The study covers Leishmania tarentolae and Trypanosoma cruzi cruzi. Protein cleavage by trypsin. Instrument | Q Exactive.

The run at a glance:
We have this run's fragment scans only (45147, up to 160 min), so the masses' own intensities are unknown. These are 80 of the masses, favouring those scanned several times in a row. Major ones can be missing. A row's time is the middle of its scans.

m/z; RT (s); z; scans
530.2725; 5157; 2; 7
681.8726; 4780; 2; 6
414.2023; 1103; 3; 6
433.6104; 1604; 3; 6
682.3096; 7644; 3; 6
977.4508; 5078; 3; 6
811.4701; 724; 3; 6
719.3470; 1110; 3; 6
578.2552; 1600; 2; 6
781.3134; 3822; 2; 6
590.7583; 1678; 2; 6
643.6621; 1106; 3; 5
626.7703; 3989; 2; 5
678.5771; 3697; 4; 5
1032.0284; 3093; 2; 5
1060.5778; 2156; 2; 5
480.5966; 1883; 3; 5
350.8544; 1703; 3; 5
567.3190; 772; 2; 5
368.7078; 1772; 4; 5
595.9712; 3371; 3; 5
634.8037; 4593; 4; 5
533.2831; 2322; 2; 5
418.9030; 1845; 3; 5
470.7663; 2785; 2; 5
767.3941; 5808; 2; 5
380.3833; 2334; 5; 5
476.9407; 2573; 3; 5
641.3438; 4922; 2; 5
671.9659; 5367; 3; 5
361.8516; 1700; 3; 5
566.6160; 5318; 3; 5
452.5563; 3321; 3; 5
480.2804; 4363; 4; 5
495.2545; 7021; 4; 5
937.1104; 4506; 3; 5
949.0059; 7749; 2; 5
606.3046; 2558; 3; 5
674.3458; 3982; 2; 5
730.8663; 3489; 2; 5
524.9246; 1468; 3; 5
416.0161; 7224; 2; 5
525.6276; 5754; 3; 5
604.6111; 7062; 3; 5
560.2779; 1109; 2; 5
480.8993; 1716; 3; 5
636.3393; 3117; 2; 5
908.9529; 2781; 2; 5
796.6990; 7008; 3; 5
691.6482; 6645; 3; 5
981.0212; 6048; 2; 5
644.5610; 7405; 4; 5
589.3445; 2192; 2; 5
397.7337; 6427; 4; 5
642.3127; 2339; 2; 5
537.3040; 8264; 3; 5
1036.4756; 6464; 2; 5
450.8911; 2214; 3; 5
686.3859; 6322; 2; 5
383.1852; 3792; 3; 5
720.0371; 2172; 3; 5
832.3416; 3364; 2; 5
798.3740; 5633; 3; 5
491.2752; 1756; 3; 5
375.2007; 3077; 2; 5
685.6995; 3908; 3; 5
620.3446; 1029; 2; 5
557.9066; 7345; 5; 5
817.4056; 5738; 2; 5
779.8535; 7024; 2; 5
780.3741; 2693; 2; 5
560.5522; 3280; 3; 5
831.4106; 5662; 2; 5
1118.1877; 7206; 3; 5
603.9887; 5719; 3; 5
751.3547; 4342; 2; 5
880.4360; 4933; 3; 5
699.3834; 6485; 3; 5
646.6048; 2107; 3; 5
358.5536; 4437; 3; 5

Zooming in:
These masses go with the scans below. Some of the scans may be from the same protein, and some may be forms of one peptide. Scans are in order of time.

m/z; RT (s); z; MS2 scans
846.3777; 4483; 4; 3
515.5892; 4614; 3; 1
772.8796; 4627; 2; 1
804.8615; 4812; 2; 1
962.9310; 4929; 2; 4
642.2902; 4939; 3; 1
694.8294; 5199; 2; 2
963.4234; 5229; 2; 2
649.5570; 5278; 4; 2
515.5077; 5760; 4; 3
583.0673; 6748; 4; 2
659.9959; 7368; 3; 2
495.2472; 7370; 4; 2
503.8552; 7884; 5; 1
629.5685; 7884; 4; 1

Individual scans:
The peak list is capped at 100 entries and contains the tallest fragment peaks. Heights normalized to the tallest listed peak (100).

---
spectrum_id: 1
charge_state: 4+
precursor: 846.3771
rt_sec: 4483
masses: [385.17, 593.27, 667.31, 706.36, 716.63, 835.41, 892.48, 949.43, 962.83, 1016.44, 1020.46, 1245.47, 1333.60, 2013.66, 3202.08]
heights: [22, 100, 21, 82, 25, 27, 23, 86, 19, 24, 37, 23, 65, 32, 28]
Ion assignments: y5 593.27, y12(2+) 667.31, y6 706.36, y7 835.41, y8 949.43, b21-18(2+) 1016.44, y9 1020.46, y12 1333.60
Best hit: NTTMADNESHTGAKASASSSTPSEANEISAMER
Reliability: possible

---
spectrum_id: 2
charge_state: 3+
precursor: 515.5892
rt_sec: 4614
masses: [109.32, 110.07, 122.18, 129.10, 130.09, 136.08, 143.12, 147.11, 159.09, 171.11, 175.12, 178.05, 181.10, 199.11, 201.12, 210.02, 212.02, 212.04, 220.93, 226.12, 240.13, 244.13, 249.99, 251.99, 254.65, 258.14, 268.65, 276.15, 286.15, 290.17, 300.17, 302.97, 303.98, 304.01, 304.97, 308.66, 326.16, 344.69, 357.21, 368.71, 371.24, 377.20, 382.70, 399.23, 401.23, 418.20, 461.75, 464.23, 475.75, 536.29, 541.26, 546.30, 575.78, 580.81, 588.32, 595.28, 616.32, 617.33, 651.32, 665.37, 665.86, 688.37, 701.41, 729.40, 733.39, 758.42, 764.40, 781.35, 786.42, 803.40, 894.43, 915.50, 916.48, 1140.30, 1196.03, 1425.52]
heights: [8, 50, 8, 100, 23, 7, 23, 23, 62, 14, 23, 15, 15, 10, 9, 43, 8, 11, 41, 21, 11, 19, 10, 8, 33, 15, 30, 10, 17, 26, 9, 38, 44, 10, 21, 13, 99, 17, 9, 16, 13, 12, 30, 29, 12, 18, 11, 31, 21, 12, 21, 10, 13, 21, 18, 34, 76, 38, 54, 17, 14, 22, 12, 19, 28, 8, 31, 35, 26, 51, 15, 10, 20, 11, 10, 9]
Ion assignments: immonium H 110.07, y1-18 129.10, y1-17 130.09, y1 147.11, immonium W 159.09, y2-18 258.14, b4(2+) 268.65, y2 276.15, b2 286.15, b5(2+) 326.16, a3 371.24, y3 377.20, b6(2+) 382.70, b3 399.23, y4 464.23, b7(2+) 475.75, b4 536.29, b8(2+) 541.26, b9-18(2+) 575.78, y5 595.28, b5 651.32, b6 764.40, y6 781.35, y7 894.43
Best hit: REIHDLWMSTEK
Reliability: confident
Probably co-isolated: RPFTGGLGLDKINAAKNER/4 at m/z 515.04, with y1 175.12, b3 401.23, y3 418.20, y4 546.30, b6 616.32, y5 617.33, y6 688.37, b7 729.40, b8 786.42, y8 915.50

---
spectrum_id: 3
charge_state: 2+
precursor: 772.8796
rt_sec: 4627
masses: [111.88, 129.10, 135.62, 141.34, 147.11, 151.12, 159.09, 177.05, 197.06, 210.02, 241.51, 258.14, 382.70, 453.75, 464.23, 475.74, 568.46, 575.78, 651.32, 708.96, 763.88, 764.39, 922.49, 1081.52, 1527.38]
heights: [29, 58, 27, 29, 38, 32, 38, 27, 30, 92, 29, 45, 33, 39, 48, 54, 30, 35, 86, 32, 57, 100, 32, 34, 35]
Same neutral mass as scan 2, at another charge and at about the same time. The peaks in common include that scan's b5, b6, b6(2+), b7(2+), y1 and y4.
Ion assignments: y1-18 129.10, y1 147.11, immonium W 159.09, y2-18 258.14, b6(2+) 382.70, y4 464.23, b7(2+) 475.74, b9-18(2+) 575.78, b5 651.32, p-18(2+) 763.88, b6 764.39, b8 1081.52
Best hit: REIHDLWMSTEK
Reliability: probable

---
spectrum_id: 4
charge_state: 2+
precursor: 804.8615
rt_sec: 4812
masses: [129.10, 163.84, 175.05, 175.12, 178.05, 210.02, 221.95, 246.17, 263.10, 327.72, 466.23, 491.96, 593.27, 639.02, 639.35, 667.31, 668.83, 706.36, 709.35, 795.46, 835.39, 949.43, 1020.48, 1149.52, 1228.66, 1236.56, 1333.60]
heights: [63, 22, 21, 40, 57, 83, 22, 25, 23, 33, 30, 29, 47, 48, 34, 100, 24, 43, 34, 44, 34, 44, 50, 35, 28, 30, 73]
Ion assignments: y1 175.12, y5 593.27, y12(2+) 667.31, y6 706.36, y7 835.39, y9 1020.48, y10 1149.52, y11 1236.56, y12 1333.60
Best hit: SSTPSEANEISAMER
Reliability: confident

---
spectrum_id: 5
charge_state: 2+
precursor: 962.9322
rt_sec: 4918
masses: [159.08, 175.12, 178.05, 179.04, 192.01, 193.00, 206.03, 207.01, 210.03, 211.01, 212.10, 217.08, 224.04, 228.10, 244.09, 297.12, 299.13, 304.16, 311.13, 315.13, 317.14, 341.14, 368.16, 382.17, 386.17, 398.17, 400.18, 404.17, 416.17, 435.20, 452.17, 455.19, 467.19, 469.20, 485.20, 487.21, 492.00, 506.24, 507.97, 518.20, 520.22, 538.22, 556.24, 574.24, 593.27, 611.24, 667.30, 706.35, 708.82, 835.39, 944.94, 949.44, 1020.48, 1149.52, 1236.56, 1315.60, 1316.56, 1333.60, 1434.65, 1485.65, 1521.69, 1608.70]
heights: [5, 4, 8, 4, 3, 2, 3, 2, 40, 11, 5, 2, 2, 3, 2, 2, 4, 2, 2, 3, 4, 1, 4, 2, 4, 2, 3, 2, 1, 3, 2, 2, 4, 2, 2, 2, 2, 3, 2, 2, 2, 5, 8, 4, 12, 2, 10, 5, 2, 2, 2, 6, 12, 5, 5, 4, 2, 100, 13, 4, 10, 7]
Compared with scan 4, the neutral mass is about 316.14 Da heavier. Shared peaks include scan 4's y5, y6, y7, y9, y10, y11, y12 and y12(2+).
Ion assignments: b2 159.08, y1 175.12, b3-18 212.10, int. SE 217.08, int. NE 244.09, int. EAN-18 297.12, b4-18 299.13, y2 304.16, int. EAN 315.13, b4 317.14, b5-18 386.17, b5 404.17, y3 435.20, y4 506.24, b7-18 574.24, y5 593.27, y12(2+) 667.30, y6 706.35, y13-18(2+) 708.82, y7 835.39, y8 949.44, y9 1020.48, y10 1149.52, y11 1236.56, y12-18 1315.60, y12 1333.60, y13 1434.65, y14 1521.69, y15 1608.70
Best hit: ASASSSTPSEANEISAMER
Reliability: confident

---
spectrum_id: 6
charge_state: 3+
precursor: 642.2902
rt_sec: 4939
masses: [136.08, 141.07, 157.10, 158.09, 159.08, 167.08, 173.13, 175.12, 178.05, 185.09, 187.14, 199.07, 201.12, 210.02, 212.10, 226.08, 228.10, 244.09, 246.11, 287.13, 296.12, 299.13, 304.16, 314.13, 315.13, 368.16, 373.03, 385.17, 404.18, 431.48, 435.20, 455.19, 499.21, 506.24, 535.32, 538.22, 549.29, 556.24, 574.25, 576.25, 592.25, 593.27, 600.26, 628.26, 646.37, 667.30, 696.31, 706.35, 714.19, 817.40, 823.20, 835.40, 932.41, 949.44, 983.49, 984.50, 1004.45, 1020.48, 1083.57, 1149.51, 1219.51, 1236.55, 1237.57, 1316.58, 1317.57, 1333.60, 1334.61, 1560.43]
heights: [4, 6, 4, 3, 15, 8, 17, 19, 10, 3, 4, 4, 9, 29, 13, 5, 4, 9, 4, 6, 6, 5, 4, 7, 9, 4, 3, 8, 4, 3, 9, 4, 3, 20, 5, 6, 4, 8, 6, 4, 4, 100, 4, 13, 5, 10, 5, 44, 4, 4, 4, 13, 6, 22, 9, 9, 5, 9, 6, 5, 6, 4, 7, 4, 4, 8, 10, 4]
Same neutral mass as scan 5, in a different charge state and at about the same time. Recurring here: that scan's y6, y7, y8, y9, y10, y11, y12 and y12(2+).
Ion assignments: b2-18 141.07, y1-17 158.09, b2 159.08, int. IS-28 173.13, y1 175.12, int. IS 201.12, b3-18 212.10, int. NE-18 226.08, int. SAS-18 228.10, int. NE 244.09, int. SAS 246.11, y2-17 287.13, int. PSE-18 296.12, b4-18 299.13, y2 304.16, int. PSE 314.13, int. EAN 315.13, int. PSEA 385.17, b5 404.18, y3 435.20, int. PSEAN 499.21, y4 506.24, b7-18 574.25, y5-17 576.25, b7 592.25, y5 593.27, int. PSEANE 628.26, y12(2+) 667.30, y6 706.35, y7 835.40, y8-17 932.41, y8 949.44, y9 1020.48, y10 1149.51, b13 1219.51, y11 1236.55, y12-17 1316.58, y12 1333.60, y12 isotope 1334.61
Best hit: ASASSSTPSEANEISAMER
Reliability: confident

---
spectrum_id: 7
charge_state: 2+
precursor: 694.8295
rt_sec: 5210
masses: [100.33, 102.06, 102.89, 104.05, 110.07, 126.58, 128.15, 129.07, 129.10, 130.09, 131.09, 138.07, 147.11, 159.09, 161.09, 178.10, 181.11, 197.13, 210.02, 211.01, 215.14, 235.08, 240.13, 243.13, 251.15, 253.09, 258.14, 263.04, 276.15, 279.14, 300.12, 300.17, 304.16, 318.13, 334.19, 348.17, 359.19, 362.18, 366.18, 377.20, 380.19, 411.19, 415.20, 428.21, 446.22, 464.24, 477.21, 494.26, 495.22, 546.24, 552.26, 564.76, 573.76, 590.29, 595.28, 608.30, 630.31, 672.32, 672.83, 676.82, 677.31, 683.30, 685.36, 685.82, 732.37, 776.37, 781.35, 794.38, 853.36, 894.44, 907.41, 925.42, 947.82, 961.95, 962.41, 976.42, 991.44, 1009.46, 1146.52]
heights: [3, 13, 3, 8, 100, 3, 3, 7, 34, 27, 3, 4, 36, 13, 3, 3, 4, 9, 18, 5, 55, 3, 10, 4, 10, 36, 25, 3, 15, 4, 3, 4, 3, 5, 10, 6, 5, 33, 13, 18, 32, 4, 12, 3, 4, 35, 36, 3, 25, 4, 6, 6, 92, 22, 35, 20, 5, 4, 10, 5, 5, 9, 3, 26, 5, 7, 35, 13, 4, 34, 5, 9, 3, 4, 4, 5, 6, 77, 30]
Compared with scan 3, the neutral mass is about 156.10 Da lighter. Recurring here: that scan's y1 and y4. Shifted by that mass: scan 3's b5 to 495.22 (b4 here), b6 to 608.30 (b5 here), b8 to 925.42 (b7 here).
Ion assignments: a1 102.06, immonium M 104.05, immonium H 110.07, y1-18 129.10, y1-17 130.09, y1 147.11, immonium W 159.09, a2 215.14, b2 243.13, int. IH 251.15, int. HD 253.09, y2-18 258.14, y2 276.15, int. LW 300.17, int. WM 318.13, y3-18 359.19, b3-18 362.18, int. IHD 366.18, y3 377.20, b3 380.19, int. DLW 415.20, y4-18 446.22, y4 464.24, b4-18 477.21, b4 495.22, int. DLWM 546.24, int. HDLW 552.26, y9-18(2+) 564.76, y9(2+) 573.76, b5-18 590.29, y5 595.28, b5 608.30, y10(2+) 630.31, p-18(2+) 685.82, b6-18 776.37, y6 781.35, b6 794.38, y7 894.44, b7-18 907.41, b7 925.42, y8 1009.46, y9 1146.52
Best hit: EIHDLWMSTEK
Reliability: confident

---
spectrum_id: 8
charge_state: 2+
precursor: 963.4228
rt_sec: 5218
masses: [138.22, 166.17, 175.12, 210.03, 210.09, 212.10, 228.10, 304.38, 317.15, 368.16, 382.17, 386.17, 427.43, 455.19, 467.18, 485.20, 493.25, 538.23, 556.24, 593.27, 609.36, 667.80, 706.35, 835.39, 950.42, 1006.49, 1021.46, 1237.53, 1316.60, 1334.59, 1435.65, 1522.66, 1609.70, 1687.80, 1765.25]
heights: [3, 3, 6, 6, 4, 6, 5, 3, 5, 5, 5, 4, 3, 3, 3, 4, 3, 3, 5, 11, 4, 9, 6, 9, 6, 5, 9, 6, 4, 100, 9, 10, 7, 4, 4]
Compared with scan 5, this peptide measures about 0.98 Da heavier. The peaks in common include scan 5's b4, y1, y5, y6 and y7. Shifted by that mass, divided by the ion's charge: scan 5's y8 to 950.42, y9 to 1021.46, y11 to 1237.53, y12 to 1334.59, y12(2+) to 667.80.
Ion assignments: y1 175.12, b3-18 212.10, b4 317.15, b5-18 386.17, y5 593.27, y12(2+) 667.80, y6 706.35, y7 835.39, y8 950.42, y9 1021.46, y11 1237.53, y12-18 1316.60, y12 1334.59, y13 1435.65, y14 1522.66, y15 1609.70
Best hit: ASASSSTPSEAN[Deamidated]EISAMER
Reliability: confident

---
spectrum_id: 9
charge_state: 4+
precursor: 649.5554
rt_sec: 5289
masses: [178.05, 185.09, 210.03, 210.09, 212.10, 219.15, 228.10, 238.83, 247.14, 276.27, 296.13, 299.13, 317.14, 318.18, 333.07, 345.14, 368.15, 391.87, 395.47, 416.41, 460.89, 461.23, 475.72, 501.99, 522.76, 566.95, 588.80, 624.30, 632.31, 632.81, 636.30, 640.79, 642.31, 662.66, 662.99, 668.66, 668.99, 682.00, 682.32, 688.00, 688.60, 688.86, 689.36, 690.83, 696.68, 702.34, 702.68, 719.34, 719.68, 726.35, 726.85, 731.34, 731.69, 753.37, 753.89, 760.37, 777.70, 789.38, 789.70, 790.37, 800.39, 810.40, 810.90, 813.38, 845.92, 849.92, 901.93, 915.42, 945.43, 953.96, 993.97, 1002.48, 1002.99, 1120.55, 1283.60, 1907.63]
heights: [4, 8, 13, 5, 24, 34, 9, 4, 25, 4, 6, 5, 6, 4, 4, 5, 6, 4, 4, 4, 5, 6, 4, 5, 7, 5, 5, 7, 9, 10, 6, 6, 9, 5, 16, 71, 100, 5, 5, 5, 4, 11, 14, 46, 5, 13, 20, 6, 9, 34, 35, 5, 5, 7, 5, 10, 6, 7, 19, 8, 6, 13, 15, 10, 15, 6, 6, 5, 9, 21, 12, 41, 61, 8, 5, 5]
Ion assignments: b3-18 212.10, b4-18 299.13, b4 317.14, y10(2+) 588.80, y11(2+) 632.31, y11(2+) isotope 632.81, y17(3+) 636.30, y18(3+) 668.66, y18(3+) isotope 668.99, y12(2+) 688.86, y6 689.36, y19(3+) 702.34, y19(3+) isotope 702.68, y20(3+) 731.34, y13(2+) 753.37, y21(3+) 760.37, y22(3+) 789.38, y14(2+) 810.40, y14(2+) isotope 810.90, y15(2+) 845.92, y16-17(2+) 901.93, y17-17(2+) 945.43, y17(2+) 953.96, y18-17(2+) 993.97, y18(2+) 1002.48, y18(2+) isotope 1002.99
Best hit: ASASSSTPSEANEISAMERASEARR
Reliability: confident

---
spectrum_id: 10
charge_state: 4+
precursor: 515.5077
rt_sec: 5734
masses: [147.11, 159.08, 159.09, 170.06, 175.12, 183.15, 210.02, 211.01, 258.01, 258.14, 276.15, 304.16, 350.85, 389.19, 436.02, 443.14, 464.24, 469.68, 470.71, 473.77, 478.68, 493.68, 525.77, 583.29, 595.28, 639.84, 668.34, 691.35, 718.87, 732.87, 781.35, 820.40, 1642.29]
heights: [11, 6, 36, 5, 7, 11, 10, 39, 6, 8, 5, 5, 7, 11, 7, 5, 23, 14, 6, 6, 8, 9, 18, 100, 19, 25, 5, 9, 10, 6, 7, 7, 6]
Against scan 2, this peptide measures about 514.26 Da heavier. Recurring here: that scan's y1, y2, y4, y5 and y6. Shifted by that mass, divided by the ion's charge: that scan's b4(2+) to 525.77 (b9(2+) here), b5(2+) to 583.29 (b10(2+) here), b6(2+) to 639.84 (b11(2+) here), b7(2+) to 732.87 (b12(2+) here).
Ion assignments: y1 147.11, immonium W 159.09, y2-18 258.14, y2 276.15, b9(3+) 350.85, b10(3+) 389.19, y4 464.24, b9(2+) 525.77, b10(2+) 583.29, y5 595.28, b11(2+) 639.84, b12(2+) 732.87, y6 781.35
Best hit: ASEARREIHDLWMSTEK
Reliability: probable

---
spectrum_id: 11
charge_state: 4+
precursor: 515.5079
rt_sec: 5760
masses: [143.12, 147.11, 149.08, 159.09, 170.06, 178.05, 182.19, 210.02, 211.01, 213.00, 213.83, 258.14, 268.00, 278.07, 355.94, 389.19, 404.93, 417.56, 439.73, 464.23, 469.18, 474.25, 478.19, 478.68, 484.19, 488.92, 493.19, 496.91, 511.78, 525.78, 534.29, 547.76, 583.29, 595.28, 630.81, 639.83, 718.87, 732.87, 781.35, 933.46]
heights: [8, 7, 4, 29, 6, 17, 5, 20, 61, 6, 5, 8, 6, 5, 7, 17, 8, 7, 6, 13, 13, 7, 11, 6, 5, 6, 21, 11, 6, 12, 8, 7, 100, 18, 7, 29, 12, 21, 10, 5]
The same precursor as scan 10 and at about the same time. The peaks in common include scan 10's b10(2+), b10(3+), b11(2+), b12(2+), y1, y4, y5 and y6.
Ion assignments: y1 147.11, immonium W 159.09, y2-18 258.14, b10(3+) 389.19, y4 464.23, b12(3+) 488.92, b9(2+) 525.78, b10(2+) 583.29, y5 595.28, b11(2+) 639.83, b12(2+) 732.87, y6 781.35
Best hit: ASEARREIHDLWMSTEK
Reliability: probable

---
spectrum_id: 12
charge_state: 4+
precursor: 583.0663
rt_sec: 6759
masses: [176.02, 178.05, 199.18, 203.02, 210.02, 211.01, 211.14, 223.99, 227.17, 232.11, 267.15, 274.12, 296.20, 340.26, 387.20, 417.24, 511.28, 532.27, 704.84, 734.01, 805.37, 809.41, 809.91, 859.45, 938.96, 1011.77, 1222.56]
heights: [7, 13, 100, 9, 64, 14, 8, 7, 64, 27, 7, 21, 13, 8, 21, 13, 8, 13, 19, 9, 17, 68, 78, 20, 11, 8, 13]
Ion assignments: a2 199.18, int. PL 211.14, b2 227.17, int. LC[Carbamidomethyl] 274.12, b3 340.26, int. LLC[Carbamidomethyl] 387.20, y3 417.24, y4 532.27, y7 805.37, y15(2+) 809.41, y15(2+) isotope 809.91, y17(2+) 938.96, y11 1222.56
Best hit: LLLLC[Carbamidomethyl]VPLGKDSSKGTDDLER
Reliability: probable

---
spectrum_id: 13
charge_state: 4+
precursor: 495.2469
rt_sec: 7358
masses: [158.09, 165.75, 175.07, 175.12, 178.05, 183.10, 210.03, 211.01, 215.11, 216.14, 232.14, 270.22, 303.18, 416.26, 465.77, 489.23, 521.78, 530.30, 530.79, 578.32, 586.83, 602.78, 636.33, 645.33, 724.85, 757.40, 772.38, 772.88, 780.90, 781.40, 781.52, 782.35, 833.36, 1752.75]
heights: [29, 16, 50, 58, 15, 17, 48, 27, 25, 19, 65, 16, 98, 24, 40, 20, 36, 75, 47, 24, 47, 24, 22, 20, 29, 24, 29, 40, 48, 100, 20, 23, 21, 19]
Ion assignments: y1-17 158.09, a2 175.07, y1 175.12, y2-17 215.11, int. SK 216.14, y2 232.14, y3 303.18, y4 416.26, y8(2+) 465.77, y9-17(2+) 521.78, y5 530.30, y10-17(2+) 578.32, y10(2+) 586.83, b11(2+) 602.78, b13(2+) 724.85, y7-17 757.40, y14-17(2+) 772.38, y14(2+) 780.90
Best hit: DSSKGTDDLERLMNLAGR
Reliability: confident

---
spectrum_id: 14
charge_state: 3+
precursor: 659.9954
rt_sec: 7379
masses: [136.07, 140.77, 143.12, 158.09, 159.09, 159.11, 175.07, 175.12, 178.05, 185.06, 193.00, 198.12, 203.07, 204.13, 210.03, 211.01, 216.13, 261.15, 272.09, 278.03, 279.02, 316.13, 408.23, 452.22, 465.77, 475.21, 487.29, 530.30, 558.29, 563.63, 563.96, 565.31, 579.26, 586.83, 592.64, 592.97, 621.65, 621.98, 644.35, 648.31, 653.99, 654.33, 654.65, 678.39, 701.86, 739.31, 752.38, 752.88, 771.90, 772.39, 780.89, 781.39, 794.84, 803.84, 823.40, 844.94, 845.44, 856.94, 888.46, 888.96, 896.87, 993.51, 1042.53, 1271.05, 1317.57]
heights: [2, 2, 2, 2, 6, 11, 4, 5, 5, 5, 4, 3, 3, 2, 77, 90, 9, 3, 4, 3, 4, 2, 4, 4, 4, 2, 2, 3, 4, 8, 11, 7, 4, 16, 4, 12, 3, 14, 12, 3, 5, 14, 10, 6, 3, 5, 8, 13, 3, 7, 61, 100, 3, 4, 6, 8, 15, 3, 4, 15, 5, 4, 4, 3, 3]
Same neutral mass as scan 13, in a different charge state and at about the same time. Shared peaks include that scan's y1, y5, y8(2+), y10(2+) and y14(2+).
Ion assignments: y1-17 158.09, a2 175.07, y1 175.12, b2-18 185.06, b2 203.07, b3-18 272.09, y8(2+) 465.77, b5 475.21, y5 530.30, y15(3+) 563.63, y15(3+) isotope 563.96, y10(2+) 586.83, y16(3+) 592.64, y17(3+) 621.65, y11(2+) 644.35, p-18(3+) 653.99, y12(2+) 701.86, y13(2+) 752.38, y13(2+) isotope 752.88, y14-17(2+) 772.39, y14(2+) 780.89, y14(2+) isotope 781.39, y15(2+) 844.94, y16(2+) 888.46
Best hit: DSSKGTDDLERLMNLAGR
Reliability: confident

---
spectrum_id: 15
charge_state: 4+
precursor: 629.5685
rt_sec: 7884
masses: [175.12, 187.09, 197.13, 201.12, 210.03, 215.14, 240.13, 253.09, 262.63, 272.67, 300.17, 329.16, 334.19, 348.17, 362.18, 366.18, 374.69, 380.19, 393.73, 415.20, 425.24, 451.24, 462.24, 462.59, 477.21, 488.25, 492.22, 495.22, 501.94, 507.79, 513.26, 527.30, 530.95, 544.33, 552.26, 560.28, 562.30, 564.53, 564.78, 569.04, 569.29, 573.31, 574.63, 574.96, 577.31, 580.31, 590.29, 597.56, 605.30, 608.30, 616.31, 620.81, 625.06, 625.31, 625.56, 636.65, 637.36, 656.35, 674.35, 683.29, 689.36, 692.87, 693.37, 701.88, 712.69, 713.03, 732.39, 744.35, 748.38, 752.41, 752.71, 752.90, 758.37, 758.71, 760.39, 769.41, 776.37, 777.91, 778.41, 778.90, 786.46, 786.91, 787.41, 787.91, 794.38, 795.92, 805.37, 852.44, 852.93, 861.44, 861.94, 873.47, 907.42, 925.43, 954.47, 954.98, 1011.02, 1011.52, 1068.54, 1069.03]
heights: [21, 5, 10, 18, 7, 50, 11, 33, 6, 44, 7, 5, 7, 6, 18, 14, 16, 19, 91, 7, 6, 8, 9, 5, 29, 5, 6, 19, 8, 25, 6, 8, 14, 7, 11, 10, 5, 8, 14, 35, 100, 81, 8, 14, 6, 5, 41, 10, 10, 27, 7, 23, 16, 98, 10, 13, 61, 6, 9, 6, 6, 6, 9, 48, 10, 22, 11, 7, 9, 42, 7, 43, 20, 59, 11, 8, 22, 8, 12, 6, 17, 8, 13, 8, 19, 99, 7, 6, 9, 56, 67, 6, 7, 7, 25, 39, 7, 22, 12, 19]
Against scan 7, this peptide measures about 1126.60 Da heavier. The peaks in common include that scan's b3, b4, b5, b6 and b7.
Ion assignments: y1 175.12, a2 215.14, int. HD 253.09, y4(2+) 272.67, int. LW 300.17, b3-18 362.18, int. IHD 366.18, b3 380.19, y6(2+) 393.73, int. DLW 415.20, y10(3+) 425.24, y7(2+) 451.24, b4-18 477.21, int. KMLD 488.25, b4 495.22, y12(3+) 501.94, y8(2+) 507.79, y4-17 527.30, y13(3+) 530.95, y4 544.33, int. HDLW 552.26, y18(4+) 569.04, y9(2+) 573.31, y14(3+) 574.63, y14(3+) isotope 574.96, a5 580.31, b5-18 590.29, b5 608.30, p-18(4+) 625.06, p-17(4+) 625.31, y15(3+) 636.65, y10(2+) 637.36, y5-17 656.35, y16(3+) 674.35, y11-18(2+) 692.87, y11-18(2+) isotope 693.37, y11(2+) 701.88, y17(3+) 712.69, y17(3+) isotope 713.03, y12(2+) 752.41, y12(2+) isotope 752.90, y18(3+) 758.37, b6-18 776.37, y6 786.46, y13-18(2+) 786.91, y13-18(2+) isotope 787.41, b6 794.38, y13(2+) 795.92, y14-18(2+) 852.44, y14-18(2+) isotope 852.93, y14(2+) 861.44, y14(2+) isotope 861.94, b7-18 907.42, b7 925.43, y15(2+) 954.47, y15(2+) isotope 954.98, y16(2+) 1011.02, y17(2+) 1068.54
Best hit: EIHDLWMSTEKMLDLENRVR
Reliability: confident

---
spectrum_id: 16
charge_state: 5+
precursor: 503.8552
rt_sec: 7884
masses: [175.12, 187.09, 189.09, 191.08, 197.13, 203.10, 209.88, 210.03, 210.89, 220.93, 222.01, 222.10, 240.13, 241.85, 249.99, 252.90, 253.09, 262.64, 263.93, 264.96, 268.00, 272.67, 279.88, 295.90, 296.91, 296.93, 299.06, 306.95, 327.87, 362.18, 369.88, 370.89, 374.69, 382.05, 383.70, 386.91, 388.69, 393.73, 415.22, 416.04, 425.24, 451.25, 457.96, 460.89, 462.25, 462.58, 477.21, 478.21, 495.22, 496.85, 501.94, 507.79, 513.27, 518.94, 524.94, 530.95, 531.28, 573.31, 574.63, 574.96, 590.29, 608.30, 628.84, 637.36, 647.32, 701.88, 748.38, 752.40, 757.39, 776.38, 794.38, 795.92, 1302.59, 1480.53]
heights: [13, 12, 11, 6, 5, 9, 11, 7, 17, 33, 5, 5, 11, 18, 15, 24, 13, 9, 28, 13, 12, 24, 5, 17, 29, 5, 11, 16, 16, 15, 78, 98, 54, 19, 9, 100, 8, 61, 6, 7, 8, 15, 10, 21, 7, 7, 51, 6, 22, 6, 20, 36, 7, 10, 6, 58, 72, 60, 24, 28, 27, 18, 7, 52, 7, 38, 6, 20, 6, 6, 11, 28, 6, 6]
Same neutral mass as scan 15, in a different charge state and at about the same time. The peaks in common include scan 15's y10(2+), y10(3+), y11(2+), y12(2+), y12(3+), y13(2+), y13(3+) and y14(3+).
Ion assignments: y1 175.12, y4(2+) 272.67, b3-18 362.18, b6-18(2+) 388.69, y6(2+) 393.73, y10(3+) 425.24, y7(2+) 451.25, b4-18 477.21, b4 495.22, y12(3+) 501.94, y8(2+) 507.79, y13(3+) 530.95, y13(3+) isotope 531.28, y9(2+) 573.31, y14(3+) 574.63, y14(3+) isotope 574.96, b5-18 590.29, b5 608.30, y10-17(2+) 628.84, y10(2+) 637.36, y11(2+) 701.88, y12(2+) 752.40, b6 794.38, y13(2+) 795.92
Best hit: EIHDLWMSTEKMLDLENRVR
Reliability: confident

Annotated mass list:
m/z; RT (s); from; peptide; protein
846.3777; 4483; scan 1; NTTMADNESHTGAKASASSSTPSEANEISAMER (uncertain); Uncharacterized protein (A0A7J6XUY3), if the peptide is right
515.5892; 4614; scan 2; REIHDLWMSTEK; Uncharacterized protein (A0A7J6XUY3)
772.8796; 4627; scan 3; REIHDLWMSTEK; Uncharacterized protein (A0A7J6XUY3)
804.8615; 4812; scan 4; SSTPSEANEISAMER; Uncharacterized protein (A0A7J6XUY3)
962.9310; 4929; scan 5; ASASSSTPSEANEISAMER; Uncharacterized protein (A0A7J6XUY3)
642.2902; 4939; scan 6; ASASSSTPSEANEISAMER; Uncharacterized protein (A0A7J6XUY3)
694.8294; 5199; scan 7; EIHDLWMSTEK; Uncharacterized protein (A0A7J6XUY3)
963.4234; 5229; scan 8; ASASSSTPSEAN[Deamidated]EISAMER; Uncharacterized protein (A0A7J6XUY3)
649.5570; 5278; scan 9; ASASSSTPSEANEISAMERASEARR; Uncharacterized protein (A0A7J6XUY3)
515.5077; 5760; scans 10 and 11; ASEARREIHDLWMSTEK; Uncharacterized protein (A0A7J6XUY3)
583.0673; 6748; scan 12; LLLLC[Carbamidomethyl]VPLGKDSSKGTDDLER; a variant or close relative of Uncharacterized protein (A0A7J6XUY3)
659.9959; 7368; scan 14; DSSKGTDDLERLMNLAGR; a variant or close relative of Uncharacterized protein (A0A7J6XUY3)
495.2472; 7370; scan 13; DSSKGTDDLERLMNLAGR; a variant or close relative of Uncharacterized protein (A0A7J6XUY3)
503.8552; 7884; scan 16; EIHDLWMSTEKMLDLENRVR; Uncharacterized protein (A0A7J6XUY3)
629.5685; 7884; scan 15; EIHDLWMSTEKMLDLENRVR; Uncharacterized protein (A0A7J6XUY3)

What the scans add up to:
- Scans 2, 3, 4, 5, 6, 7, 8, 9, 10, 11, 12, 13, 14, 15 and 16: 9 peptides of Uncharacterized protein (ECC02_009156, A0A7J6XUY3, Trypanosoma cruzi) or of its close relatives. Scan 1 may belong here too.